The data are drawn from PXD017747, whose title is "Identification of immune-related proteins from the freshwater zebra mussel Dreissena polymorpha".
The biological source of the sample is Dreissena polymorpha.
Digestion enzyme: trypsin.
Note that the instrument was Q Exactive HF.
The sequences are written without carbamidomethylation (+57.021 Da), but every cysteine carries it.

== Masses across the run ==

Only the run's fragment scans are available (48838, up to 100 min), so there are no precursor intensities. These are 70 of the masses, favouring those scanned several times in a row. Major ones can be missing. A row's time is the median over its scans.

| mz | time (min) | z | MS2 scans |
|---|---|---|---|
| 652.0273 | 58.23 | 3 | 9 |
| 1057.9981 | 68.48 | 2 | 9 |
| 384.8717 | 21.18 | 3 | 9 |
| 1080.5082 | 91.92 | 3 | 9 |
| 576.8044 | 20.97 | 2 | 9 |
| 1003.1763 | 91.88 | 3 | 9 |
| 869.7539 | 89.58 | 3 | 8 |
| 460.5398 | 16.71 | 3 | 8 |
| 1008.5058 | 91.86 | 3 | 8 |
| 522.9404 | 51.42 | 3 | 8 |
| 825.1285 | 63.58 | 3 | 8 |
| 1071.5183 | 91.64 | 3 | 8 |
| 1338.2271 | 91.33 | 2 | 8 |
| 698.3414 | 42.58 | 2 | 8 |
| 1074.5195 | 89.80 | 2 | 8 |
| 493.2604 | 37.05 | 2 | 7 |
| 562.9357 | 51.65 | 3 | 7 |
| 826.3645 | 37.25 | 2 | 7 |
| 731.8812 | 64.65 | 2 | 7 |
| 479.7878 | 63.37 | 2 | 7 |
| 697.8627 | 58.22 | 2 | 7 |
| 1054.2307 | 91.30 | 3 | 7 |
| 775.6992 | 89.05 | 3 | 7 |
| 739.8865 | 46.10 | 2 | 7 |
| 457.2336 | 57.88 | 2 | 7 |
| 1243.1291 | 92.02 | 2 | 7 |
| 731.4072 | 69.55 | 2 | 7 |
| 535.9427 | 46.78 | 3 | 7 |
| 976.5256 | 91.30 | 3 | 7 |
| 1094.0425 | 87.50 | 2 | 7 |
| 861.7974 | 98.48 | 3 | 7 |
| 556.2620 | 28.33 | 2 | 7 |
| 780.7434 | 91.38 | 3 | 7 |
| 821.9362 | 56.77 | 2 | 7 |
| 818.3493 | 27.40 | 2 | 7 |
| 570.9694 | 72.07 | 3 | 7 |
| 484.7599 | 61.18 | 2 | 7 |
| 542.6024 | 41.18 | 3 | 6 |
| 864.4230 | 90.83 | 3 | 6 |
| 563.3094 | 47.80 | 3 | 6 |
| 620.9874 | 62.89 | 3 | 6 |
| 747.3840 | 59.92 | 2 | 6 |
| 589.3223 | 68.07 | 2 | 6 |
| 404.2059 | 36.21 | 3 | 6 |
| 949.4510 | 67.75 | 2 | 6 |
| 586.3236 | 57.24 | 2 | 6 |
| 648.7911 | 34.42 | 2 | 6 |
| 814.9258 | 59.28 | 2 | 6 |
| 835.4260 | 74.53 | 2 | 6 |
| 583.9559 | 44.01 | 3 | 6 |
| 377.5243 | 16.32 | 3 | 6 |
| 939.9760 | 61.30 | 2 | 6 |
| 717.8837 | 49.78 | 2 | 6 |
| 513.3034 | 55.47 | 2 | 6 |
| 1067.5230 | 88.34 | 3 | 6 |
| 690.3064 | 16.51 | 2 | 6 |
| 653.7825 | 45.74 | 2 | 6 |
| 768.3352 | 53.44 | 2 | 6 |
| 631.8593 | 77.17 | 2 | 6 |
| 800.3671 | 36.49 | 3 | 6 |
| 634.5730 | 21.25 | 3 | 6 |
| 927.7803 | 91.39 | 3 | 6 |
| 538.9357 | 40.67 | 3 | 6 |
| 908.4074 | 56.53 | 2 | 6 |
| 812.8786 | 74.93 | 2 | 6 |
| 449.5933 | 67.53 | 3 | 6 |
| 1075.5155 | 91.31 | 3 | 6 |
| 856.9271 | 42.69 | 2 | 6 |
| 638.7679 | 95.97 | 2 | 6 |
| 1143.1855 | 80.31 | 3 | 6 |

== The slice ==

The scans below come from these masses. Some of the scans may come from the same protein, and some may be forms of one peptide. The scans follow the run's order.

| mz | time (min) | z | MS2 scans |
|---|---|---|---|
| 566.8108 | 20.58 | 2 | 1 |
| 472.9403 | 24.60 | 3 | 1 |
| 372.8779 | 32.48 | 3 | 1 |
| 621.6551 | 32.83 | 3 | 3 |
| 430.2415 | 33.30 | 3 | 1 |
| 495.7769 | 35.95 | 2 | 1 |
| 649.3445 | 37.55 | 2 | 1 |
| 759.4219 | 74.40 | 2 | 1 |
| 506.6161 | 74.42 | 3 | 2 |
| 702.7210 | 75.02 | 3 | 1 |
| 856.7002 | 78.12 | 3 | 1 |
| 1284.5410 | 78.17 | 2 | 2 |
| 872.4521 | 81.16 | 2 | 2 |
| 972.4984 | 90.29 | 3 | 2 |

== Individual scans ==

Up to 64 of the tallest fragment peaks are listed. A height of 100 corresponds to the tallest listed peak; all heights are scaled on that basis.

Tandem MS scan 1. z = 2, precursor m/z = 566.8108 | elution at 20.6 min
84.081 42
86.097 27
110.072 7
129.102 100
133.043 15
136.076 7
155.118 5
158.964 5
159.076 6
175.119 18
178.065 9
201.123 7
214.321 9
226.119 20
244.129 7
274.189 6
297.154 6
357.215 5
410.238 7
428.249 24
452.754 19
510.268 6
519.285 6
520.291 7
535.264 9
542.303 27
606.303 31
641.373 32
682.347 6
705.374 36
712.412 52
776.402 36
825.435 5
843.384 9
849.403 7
Peak annotations: 175.12 (y(1) +R) | 274.19 (y(2) +V) | 535.26 (y(4) +NM[Oxidation]) | 606.30 (y(5) +A) | 705.37 (y(6) +V) | 776.40 (y(7) +A) | 452.75 (y(8) 2+ +K) | 510.27 (y(9) 2+ +D) | 357.22 (b(3) +IDK) | 428.25 (b(4) +A) | 542.30 (y(5)-CH4SO) | 641.37 (y(6)-CH4SO) | 712.41 (y(7)-CH4SO) | 410.24 (b(4)-H2O) | 201.12 (a(2)) | 244.13 (internal DK) | 84.08 (imm(K-NH3)) | 86.10 (imm(L/I))
Putative peptide: IDKAVANM[Oxidation]VR (0.99)

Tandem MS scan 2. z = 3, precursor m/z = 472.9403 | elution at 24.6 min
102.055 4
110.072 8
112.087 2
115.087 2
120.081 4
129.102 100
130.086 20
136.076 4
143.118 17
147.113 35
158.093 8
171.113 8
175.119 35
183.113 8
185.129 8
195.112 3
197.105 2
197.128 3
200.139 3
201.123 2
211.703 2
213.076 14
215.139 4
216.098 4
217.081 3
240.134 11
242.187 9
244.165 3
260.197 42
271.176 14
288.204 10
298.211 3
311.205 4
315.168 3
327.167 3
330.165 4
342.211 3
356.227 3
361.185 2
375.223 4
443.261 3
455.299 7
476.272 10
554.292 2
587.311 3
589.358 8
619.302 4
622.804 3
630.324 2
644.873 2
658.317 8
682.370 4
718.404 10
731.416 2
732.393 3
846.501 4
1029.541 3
Peak annotations: 147.11 (y(1) +K) | 260.20 (y(2) +L) | 375.22 (y(3) +D) | 476.27 (y(4) +T) | 589.36 (y(5) +I) | 718.40 (y(6) +E) | 846.50 (y(7) +K) | 200.14 (b(2) +KA) | 356.23 (b(4) +GV) | 443.26 (b(5) +S) | 129.10 (y(1)-H2O) | 130.09 (y(1)-NH3) | 242.19 (y(2)-H2O) | 183.11 (b(2)-NH3) | 240.13 (b(3)-NH3) | 120.08 (b(3)-H2O 2+) | 554.29 (b(6)-NH3) | 315.17 (internal VSQ) | 330.17 (internal ITD) | 102.06 (imm(E))
Putative peptide: KAGVSQKEITDLK (0.99)

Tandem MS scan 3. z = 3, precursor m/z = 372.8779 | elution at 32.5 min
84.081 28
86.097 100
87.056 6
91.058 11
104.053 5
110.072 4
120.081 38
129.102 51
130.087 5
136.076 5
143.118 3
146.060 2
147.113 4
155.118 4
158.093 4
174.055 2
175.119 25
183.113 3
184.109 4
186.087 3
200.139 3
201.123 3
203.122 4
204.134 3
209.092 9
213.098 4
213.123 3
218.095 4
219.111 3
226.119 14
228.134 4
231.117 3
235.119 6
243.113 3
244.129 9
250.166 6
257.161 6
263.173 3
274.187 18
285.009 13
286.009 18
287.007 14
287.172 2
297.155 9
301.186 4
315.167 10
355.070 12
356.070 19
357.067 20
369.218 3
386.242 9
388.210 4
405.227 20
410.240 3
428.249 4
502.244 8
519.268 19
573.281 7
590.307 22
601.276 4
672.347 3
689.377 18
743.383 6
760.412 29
Against scan 1, this peptide measures about 16.00 Da lighter. Recurring here: scan 1's b(4), y(1) and y(2). Shifted by that mass: that scan's y(4) to 519.27, y(5) to 590.31, y(6) to 689.38, y(7) to 760.41.
Peak annotations: 175.12 (y(1) +R) | 274.19 (y(2) +V) | 405.23 (y(3) +M) | 519.27 (y(4) +N) | 590.31 (y(5) +A) | 689.38 (y(6) +V) | 760.41 (y(7) +A) | 428.25 (b(4)) | 158.09 (y(1)-NH3) | 257.16 (y(2)-NH3) | 502.24 (y(4)-NH3) | 573.28 (y(5)-NH3) | 672.35 (y(6)-NH3) | 743.38 (y(7)-NH3) | 410.24 (b(4)-H2O) | 201.12 (a(2)) | 186.09 (internal AN) | 200.14 (internal KA) | 203.12 (internal MV-CO) | 231.12 (internal MV) | 244.13 (internal DK) | 315.17 (internal DKA) | 84.08 (imm(K-NH3)) | 86.10 (imm(L/I)) | 87.06 (imm(N)) | 104.05 (imm(M))
Putative peptide: IDKAVANMVR (0.99)

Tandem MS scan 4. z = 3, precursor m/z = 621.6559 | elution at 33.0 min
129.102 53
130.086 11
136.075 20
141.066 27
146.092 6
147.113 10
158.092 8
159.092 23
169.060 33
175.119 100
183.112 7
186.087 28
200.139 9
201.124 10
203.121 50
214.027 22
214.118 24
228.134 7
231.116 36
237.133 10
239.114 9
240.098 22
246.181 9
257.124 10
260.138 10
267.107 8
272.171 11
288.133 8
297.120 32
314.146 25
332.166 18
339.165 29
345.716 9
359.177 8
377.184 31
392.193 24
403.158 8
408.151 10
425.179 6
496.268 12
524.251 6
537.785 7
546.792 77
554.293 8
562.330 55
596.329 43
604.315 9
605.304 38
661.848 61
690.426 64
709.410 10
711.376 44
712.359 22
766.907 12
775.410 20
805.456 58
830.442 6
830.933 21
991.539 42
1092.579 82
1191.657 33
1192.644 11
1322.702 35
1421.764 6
Peak annotations: 175.12 (y(1) +R) | 562.33 (y(5)) | 690.43 (y(6) +K) | 345.72 (y(6) 2+) | 805.46 (y(7) +D) | 991.54 (y(8) +W) | 496.27 (y(8) 2+) | 1092.58 (y(9) +T) | 546.79 (y(9) 2+) | 1191.66 (y(10) +V) | 596.33 (y(10) 2+) | 1322.70 (y(11) +M) | 661.85 (y(11) 2+) | 1421.76 (y(12) +V) | 711.38 (y(12) 2+) | 775.41 (y(13) 2+ +Q) | 186.09 (b(2) +AN) | 314.15 (b(3) +Q) | 537.79 (y(9)-H2O 2+) | 766.91 (y(13)-NH3 2+) | 830.44 (y(14)-H2O 2+) | 830.93 (y(14)-NH3 2+) | 169.06 (b(2)-NH3) | 297.12 (b(3)-NH3) | 425.18 (b(4)-NH3) | 524.25 (b(5)-NH3) | 158.09 (a(2)) | 183.11 (internal VT-H2O) | 200.14 (internal QV-CO) | 201.12 (internal VT) | 203.12 (internal VM-CO) | 228.13 (internal QV) | 231.12 (internal VM) | 257.12 (internal QQ) | 260.14 (internal TW-CO) | 288.13 (internal TW) | 332.17 (internal MVT) | 359.18 (internal QVM) | 403.16 (internal TWD) | 159.09 (imm(W))
Putative peptide: ANQQVMVTWDKGTTKR (0.99)

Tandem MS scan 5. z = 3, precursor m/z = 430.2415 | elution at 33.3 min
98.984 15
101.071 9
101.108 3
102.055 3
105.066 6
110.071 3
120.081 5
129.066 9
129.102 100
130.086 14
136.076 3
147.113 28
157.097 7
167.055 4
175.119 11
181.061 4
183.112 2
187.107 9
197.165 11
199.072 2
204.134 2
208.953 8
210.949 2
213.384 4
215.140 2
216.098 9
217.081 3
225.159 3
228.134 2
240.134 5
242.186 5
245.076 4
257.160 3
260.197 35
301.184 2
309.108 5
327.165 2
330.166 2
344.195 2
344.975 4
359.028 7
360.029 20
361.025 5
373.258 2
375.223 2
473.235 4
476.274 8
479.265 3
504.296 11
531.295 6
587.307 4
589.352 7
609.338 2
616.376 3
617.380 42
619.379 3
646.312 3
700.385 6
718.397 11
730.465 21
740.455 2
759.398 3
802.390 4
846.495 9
Relative to scan 2, this peptide measures about 128.10 Da lighter. The peaks in common include that scan's y(1), y(2), y(3), y(4), y(5), y(6) and y(7). Shifted by that mass: that scan's b(4) to 228.13 (b(3) here).
Peak annotations: 147.11 (y(1) +K) | 260.20 (y(2) +L) | 375.22 (y(3) +D) | 476.27 (y(4) +T) | 589.35 (y(5) +I) | 718.40 (y(6) +E) | 846.50 (y(7) +K) | 531.30 (y(9) 2+ +SQ) | 609.34 (y(11) 2+ +GV) | 129.07 (b(2) +AG) | 228.13 (b(3) +V) | 129.10 (y(1)-H2O) | 130.09 (y(1)-NH3) | 242.19 (y(2)-H2O) | 700.39 (y(6)-H2O) | 479.27 (y(8)-NH3 2+) | 101.07 (a(2)) | 330.17 (internal ITD) | 344.20 (internal SQK) | 473.24 (internal SQKE) | 101.11 (imm(K)) | 102.06 (imm(E))
Putative peptide: AGVSQKEITDLK (0.99)

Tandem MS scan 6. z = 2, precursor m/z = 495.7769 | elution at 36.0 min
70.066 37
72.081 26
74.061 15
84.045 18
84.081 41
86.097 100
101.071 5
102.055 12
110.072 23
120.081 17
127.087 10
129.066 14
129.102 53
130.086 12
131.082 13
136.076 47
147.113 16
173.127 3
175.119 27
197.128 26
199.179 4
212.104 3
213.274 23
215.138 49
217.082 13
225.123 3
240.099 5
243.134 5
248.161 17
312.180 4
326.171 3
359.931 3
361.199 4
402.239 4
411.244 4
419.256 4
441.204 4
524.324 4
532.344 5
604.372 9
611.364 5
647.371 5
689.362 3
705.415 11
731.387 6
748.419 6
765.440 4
Peak annotations: 147.11 (y(1) +K) | 248.16 (y(2) +T) | 419.26 (y(3) +K[Carbamyl]) | 532.34 (y(4) +L) | 647.37 (y(5) +D) | 748.42 (y(6) +T) | 243.13 (b(2) +EI) | 129.10 (y(1)-H2O) | 130.09 (y(1)-NH3) | 402.24 (y(3)-NH3) | 731.39 (y(6)-NH3) | 225.12 (b(2)-H2O) | 326.17 (b(3)-H2O) | 102.06 (a(1)) | 215.14 (a(2)) | 74.06 (imm(T)) | 84.05 (imm(E-H2O)) | 84.08 (imm(K-NH3)) | 86.10 (imm(L/I))
Putative peptide: EITDLK[Carbamyl]TK (0.75)

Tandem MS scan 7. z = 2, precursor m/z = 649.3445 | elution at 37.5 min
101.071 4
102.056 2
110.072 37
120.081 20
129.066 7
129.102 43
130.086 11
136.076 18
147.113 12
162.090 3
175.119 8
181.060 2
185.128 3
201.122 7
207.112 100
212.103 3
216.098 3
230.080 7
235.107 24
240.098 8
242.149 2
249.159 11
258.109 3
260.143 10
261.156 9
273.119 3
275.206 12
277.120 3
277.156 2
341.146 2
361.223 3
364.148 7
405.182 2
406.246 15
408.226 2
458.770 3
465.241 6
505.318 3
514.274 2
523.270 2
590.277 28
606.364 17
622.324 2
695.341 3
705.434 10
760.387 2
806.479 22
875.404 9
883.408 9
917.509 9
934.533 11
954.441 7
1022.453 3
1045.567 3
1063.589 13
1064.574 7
Peak annotations: 147.11 (y(1) +K) | 275.21 (y(2) +K) | 406.25 (y(3) +M) | 505.32 (y(4) +V) | 606.36 (y(5) +T) | 705.43 (y(6) +V) | 806.48 (y(7) +T) | 934.53 (y(8) +Q) | 1063.59 (y(9) +E) | 235.11 (b(2) +SF) | 364.15 (b(3) +E) | 129.10 (y(1)-H2O) | 130.09 (y(1)-NH3) | 917.51 (y(8)-NH3) | 458.77 (y(8)-H2O 2+) | 1045.57 (y(9)-H2O) | 875.40 (b(8)-NH3) | 207.11 (a(2)) | 201.12 (internal TV) | 240.10 (internal EQ-H2O) | 258.11 (internal EQ) | 260.14 (internal MK) | 277.12 (internal FE) | 101.07 (imm(Q)) | 102.06 (imm(E)) | 120.08 (imm(F))
Putative peptide: SFEQTVTVMKK (0.99)

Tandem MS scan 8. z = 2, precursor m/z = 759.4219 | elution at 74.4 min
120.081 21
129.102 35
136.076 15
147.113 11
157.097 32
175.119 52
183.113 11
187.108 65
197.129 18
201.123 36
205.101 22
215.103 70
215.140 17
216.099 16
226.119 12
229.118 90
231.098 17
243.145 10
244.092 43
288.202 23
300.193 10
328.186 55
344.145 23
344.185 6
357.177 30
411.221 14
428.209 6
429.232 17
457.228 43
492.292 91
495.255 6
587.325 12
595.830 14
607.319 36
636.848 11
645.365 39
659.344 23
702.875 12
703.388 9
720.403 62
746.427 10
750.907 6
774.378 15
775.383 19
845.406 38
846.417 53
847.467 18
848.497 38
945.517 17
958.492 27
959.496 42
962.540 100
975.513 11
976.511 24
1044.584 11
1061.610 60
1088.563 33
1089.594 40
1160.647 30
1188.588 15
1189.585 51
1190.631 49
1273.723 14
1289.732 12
Peak annotations: 175.12 (y(1) +R) | 492.29 (y(4) +GLF) | 607.32 (y(5) +D) | 720.40 (y(6) +L) | 848.50 (y(7) +K) | 962.54 (y(8) +N) | 1061.61 (y(9) +V) | 595.83 (y(10) 2+ +E) | 645.37 (y(11) 2+ +V) | 702.88 (y(12) 2+ +D) | 229.12 (b(2) +LD) | 328.19 (b(3) +V) | 457.23 (b(4) +E) | 945.52 (y(8)-NH3) | 1044.58 (y(9)-NH3) | 636.85 (y(11)-NH3 2+) | 201.12 (a(2)) | 300.19 (a(3)) | 429.23 (a(4)) | 750.91 (p-NH3 2+) | 187.11 (internal DV-CO) | 215.10 (internal DV) | 243.15 (internal NK) | 344.15 (internal DVE) | 120.08 (imm(F))
Putative peptide: LDVEVNKLDGLFR (0.99)

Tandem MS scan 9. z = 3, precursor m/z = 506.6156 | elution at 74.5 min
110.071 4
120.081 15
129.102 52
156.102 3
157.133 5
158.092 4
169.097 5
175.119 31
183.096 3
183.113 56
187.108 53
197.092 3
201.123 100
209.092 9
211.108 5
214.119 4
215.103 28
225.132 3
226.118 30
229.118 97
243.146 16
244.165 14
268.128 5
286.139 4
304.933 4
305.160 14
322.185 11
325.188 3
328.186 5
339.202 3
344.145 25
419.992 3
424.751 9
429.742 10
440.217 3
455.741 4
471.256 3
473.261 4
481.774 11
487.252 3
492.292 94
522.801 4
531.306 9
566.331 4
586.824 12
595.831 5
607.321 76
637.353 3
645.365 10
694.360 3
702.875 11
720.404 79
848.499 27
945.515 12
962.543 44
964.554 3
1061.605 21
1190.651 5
Same neutral mass as scan 8, at another charge and at about the same time. The peaks in common include scan 8's y(5), y(6), y(7), y(8), y(9), y(10) 2+, y(11) 2+ and y(12) 2+.
Peak annotations: 175.12 (y(1) +R) | 322.19 (y(2) +F) | 492.29 (y(4) +GL) | 607.32 (y(5) +D) | 720.40 (y(6) +L) | 848.50 (y(7) +K) | 424.75 (y(7) 2+) | 962.54 (y(8) +N) | 481.77 (y(8) 2+) | 1061.61 (y(9) +V) | 531.31 (y(9) 2+) | 1190.65 (y(10) +E) | 595.83 (y(10) 2+) | 645.37 (y(11) 2+ +V) | 702.88 (y(12) 2+ +D) | 229.12 (b(2) +LD) | 328.19 (b(3) +V) | 158.09 (y(1)-NH3) | 305.16 (y(2)-NH3) | 945.52 (y(8)-NH3) | 473.26 (y(8)-NH3 2+) | 522.80 (y(9)-NH3 2+) | 586.82 (y(10)-H2O 2+) | 694.36 (y(12)-NH3 2+) | 211.11 (b(2)-H2O) | 201.12 (a(2)) | 187.11 (internal DV-CO) | 214.12 (internal VN) | 215.10 (internal DV) | 243.15 (internal NK) | 286.14 (internal LDG) | 344.15 (internal DVE) | 471.26 (internal EVNK) | 120.08 (imm(F))
Putative peptide: LDVEVNKLDGLFR (0.99)

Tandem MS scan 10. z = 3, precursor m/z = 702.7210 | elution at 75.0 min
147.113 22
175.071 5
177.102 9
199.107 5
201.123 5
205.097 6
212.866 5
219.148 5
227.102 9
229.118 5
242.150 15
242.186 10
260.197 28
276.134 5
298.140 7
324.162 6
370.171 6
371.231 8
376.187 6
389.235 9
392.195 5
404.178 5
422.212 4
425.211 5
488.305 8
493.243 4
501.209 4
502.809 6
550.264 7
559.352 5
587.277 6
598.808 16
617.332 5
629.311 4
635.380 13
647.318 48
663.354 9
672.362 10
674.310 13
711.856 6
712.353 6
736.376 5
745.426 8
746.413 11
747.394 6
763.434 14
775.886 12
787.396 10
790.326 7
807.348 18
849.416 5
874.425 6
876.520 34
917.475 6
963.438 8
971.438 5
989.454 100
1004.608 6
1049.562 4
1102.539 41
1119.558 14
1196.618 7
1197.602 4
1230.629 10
Peak annotations: 147.11 (y(1) +K) | 260.20 (y(2) +L) | 389.24 (y(3) +E) | 488.31 (y(4) +V) | 635.38 (y(5) +F) | 763.43 (y(6) +Q) | 876.52 (y(7) +L) | 1004.61 (y(8) +K) | 502.81 (y(8) 2+) | 559.35 (y(9) 2+ +L) | 175.07 (b(2) +SS) | 674.31 (b(6)) | 787.40 (b(7) +I) | 874.43 (b(8) +S) | 989.45 (b(9) +D) | 1102.54 (b(10) +L) | 1230.63 (b(11) +K) | 672.36 (b(12) 2+ +L) | 242.19 (y(2)-H2O) | 371.23 (y(3)-H2O) | 745.43 (y(6)-H2O) | 746.41 (y(6)-NH3) | 971.44 (b(9)-H2O) | 663.35 (b(12)-H2O 2+) | 201.12 (internal SI) | 229.12 (internal ID) | 242.15 (internal LQ) | 276.13 (internal QF) | 376.19 (internal FVE)
Putative peptide: SSIDRDISDLKLQFVELK (0.99)

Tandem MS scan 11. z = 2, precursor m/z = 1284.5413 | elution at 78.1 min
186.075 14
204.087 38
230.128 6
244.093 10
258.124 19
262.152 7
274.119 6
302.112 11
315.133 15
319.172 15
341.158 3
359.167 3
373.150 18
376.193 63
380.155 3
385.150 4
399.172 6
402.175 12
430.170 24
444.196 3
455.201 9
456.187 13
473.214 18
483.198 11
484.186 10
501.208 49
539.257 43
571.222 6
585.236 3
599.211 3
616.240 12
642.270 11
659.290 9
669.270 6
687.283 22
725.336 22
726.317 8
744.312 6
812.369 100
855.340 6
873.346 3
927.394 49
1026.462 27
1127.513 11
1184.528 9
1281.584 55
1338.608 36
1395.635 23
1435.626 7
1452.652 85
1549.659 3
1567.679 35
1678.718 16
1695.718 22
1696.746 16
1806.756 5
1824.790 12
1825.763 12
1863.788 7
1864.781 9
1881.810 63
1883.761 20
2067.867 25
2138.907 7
Peak annotations: 262.15 (y(2) +SR) | 319.17 (y(3) +G) | 376.19 (y(4) +G) | 539.26 (y(5) +Y) | 725.34 (y(6) +W) | 812.37 (y(7) +S) | 927.39 (y(8) +D) | 1026.46 (y(9) +V) | 1127.51 (y(10) +T) | 1184.53 (y(11) +G) | 1281.58 (y(12) +P) | 1338.61 (y(13) +G) | 1395.64 (y(14) +G) | 1452.65 (y(15) +G) | 1567.68 (y(16) +D) | 1695.72 (y(17) +Q) | 1824.79 (y(18) +E) | 1881.81 (y(19) +G) | 2067.87 (y(20) +W) | 2138.91 (y(21) +A) | 244.09 (b(3) +GAD) | 430.17 (b(4) +W) | 501.21 (b(5) +A) | 687.28 (b(6) +W) | 744.31 (b(7) +G) | 873.35 (b(8) +E) | 359.17 (y(4)-NH3) | 1435.63 (y(15)-NH3) | 1549.66 (y(16)-H2O) | 1678.72 (y(17)-NH3) | 1806.76 (y(18)-H2O) | 1863.79 (y(19)-H2O) | 1864.78 (y(19)-NH3) | 483.20 (b(5)-H2O) | 669.27 (b(6)-H2O) | 855.34 (b(8)-H2O) | 1825.76 (b(19)-H2O) | 402.18 (a(4)) | 473.21 (a(5)) | 659.29 (a(6)) | 230.13 (internal WA-CO) | 258.12 (internal WA) | 274.12 (internal SW) | 302.11 (internal DW) | 373.15 (internal ADW)
Putative peptide: GADWAWGEQDGGGPGTVDSWYGGSR (0.99)

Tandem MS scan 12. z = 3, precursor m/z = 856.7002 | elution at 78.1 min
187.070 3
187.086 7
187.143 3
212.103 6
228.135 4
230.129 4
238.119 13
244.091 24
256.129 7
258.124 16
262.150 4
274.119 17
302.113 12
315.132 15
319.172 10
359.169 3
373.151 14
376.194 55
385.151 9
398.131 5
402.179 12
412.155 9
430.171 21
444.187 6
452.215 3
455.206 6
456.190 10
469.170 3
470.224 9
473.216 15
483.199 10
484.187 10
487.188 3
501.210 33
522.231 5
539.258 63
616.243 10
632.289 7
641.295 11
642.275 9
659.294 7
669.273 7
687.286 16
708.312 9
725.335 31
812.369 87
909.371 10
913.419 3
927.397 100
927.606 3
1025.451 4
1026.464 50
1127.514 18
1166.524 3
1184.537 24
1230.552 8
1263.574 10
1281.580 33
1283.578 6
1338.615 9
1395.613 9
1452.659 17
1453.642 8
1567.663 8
The same neutral mass as scan 11, at another charge and at about the same time. Shared peaks include that scan's y(9), y(10), y(11), y(12), y(13), y(14), y(15) and y(16).
Peak annotations: 262.15 (y(2) +SR) | 319.17 (y(3) +G) | 376.19 (y(4) +G) | 539.26 (y(5) +Y) | 725.34 (y(6) +W) | 812.37 (y(7) +S) | 927.40 (y(8) +D) | 1026.46 (y(9) +V) | 1127.51 (y(10) +T) | 1184.54 (y(11) +G) | 1281.58 (y(12) +P) | 641.30 (y(12) 2+) | 1338.62 (y(13) +G) | 1395.61 (y(14) +G) | 1452.66 (y(15) +G) | 1567.66 (y(16) +D) | 244.09 (b(3) +GAD) | 430.17 (b(4) +W) | 501.21 (b(5) +A) | 687.29 (b(6) +W) | 359.17 (y(4)-NH3) | 522.23 (y(5)-NH3) | 708.31 (y(6)-NH3) | 909.37 (y(8)-H2O) | 1166.52 (y(11)-H2O) | 1263.57 (y(12)-H2O) | 632.29 (y(12)-H2O 2+) | 1025.45 (y(20)-H2O 2+) | 412.16 (b(4)-H2O) | 483.20 (b(5)-H2O) | 669.27 (b(6)-H2O) | 402.18 (a(4)) | 473.22 (a(5)) | 659.29 (a(6)) | 187.07 (internal AD) | 212.10 (internal GGP) | 230.13 (internal WA-CO) | 238.12 (internal PGT-H2O) | 256.13 (internal PGT) | 258.12 (internal WA) | 274.12 (internal SW) | 302.11 (internal DW) | 315.13 (internal GEQ) | 373.15 (internal ADW) | 444.19 (internal ADWA) | 470.22 (internal PGTVD)
Putative peptide: GADWAWGEQDGGGPGTVDSWYGGSR (0.99)

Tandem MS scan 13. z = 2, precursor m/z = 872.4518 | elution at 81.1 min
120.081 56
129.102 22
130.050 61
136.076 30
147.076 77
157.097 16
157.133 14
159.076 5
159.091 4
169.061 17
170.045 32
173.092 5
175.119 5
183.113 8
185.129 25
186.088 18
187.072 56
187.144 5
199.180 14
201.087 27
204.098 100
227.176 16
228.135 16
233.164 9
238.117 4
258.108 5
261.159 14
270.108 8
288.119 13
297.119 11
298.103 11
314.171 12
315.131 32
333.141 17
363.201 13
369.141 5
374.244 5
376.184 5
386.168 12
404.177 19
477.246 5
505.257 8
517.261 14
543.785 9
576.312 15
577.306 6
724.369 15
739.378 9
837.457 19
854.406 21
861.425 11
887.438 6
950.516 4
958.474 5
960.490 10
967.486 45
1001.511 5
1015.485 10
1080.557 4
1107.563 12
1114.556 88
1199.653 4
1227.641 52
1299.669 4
Peak annotations: 147.08 (y(1) +Q) | 204.10 (y(2) +G) | 333.14 (y(3) +E) | 404.18 (y(4) +A) | 517.26 (y(5) +L) | 157.10 (b(2) +VG) | 228.14 (b(3) +A) | 576.31 (b(6) +YGK) | 739.38 (b(7) +Y) | 854.41 (b(8) +D) | 967.49 (b(9) +L) | 1114.56 (b(10) +F) | 1227.64 (b(11) +I) | 130.05 (y(1)-NH3) | 186.09 (y(2)-H2O) | 187.07 (y(2)-NH3) | 315.13 (y(3)-H2O) | 386.17 (y(4)-H2O) | 129.10 (a(2)) | 1199.65 (a(11)) | 157.13 (internal LA-CO) | 173.09 (internal AE-CO) | 185.13 (internal LA) | 199.18 (internal IL-CO) | 201.09 (internal AE) | 227.18 (internal IL) | 233.16 (internal LF-CO) | 258.11 (internal AEG) | 261.16 (internal LF) | 314.17 (internal LAE) | 374.24 (internal LFI) | 376.18 (internal DLF) | 120.08 (imm(F)) | 136.08 (imm(Y))
Putative peptide: VGAYGKYDLFILAEGQ (0.99)

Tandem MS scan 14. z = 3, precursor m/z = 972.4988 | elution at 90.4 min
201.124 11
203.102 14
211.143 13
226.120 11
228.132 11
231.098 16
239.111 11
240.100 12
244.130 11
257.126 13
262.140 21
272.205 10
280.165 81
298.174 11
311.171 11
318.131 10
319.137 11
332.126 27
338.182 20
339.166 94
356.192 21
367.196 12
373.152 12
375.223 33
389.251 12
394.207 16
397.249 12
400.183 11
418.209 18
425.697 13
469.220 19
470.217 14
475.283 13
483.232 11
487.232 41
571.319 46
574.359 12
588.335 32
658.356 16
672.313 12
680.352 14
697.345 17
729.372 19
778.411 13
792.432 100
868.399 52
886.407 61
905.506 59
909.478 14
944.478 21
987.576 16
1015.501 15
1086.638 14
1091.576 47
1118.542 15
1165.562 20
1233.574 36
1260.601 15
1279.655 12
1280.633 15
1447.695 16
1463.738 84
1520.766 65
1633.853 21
Peak annotations: nothing assigned
Putative peptide: unassigned

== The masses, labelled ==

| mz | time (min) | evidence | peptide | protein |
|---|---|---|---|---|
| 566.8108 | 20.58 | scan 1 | IDKAVANM[Oxidation]VR | MIB/HERC2 domain-containing protein (A0A9D3YQA5) |
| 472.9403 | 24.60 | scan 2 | KAGVSQKEITDLK | MIB/HERC2 domain-containing protein (A0A9D3YQA5) |
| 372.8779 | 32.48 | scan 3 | IDKAVANMVR | MIB/HERC2 domain-containing protein (A0A9D3YQA5) |
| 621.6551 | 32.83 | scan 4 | ANQQVMVTWDKGTTKR | MIB/HERC2 domain-containing protein (A0A9D3YQA5) |
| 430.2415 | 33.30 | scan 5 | AGVSQKEITDLK | MIB/HERC2 domain-containing protein (A0A9D3YQA5) |
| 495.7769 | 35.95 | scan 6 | EITDLK[Carbamyl]TK (uncertain) | MIB/HERC2 domain-containing protein (A0A9D3YQA5), if the peptide is right |
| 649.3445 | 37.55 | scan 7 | SFEQTVTVMKK | MIB/HERC2 domain-containing protein (A0A9D3YQA5) |
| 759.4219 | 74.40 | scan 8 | LDVEVNKLDGLFR | MIB/HERC2 domain-containing protein (A0A9D3YQA5) |
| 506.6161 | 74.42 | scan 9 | LDVEVNKLDGLFR | MIB/HERC2 domain-containing protein (A0A9D3YQA5) |
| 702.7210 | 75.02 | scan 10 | SSIDRDISDLKLQFVELK | MIB/HERC2 domain-containing protein (A0A9D3YQA5) |
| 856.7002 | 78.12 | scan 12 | GADWAWGEQDGGGPGTVDSWYGGSR | MIB/HERC2 domain-containing protein (A0A9D3YQA5) |
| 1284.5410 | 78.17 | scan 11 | GADWAWGEQDGGGPGTVDSWYGGSR | MIB/HERC2 domain-containing protein (A0A9D3YQA5) |
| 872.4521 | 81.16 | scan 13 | VGAYGKYDLFILAEGQ | MIB/HERC2 domain-containing protein (A0A9D3YQA5) |
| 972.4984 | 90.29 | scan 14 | unknown | - |

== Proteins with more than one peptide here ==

- Scans 1, 2, 3, 4, 5, 7, 8, 9, 10, 11, 12 and 13: 9 peptides of MIB/HERC2 domain-containing protein (DPMN_077952, A0A9D3YQA5). These scans cover residues 40-57, 87-99, 176-186, 237-259, 323-363 and 368-383 of its 383 residues. Scan 6 may belong here too.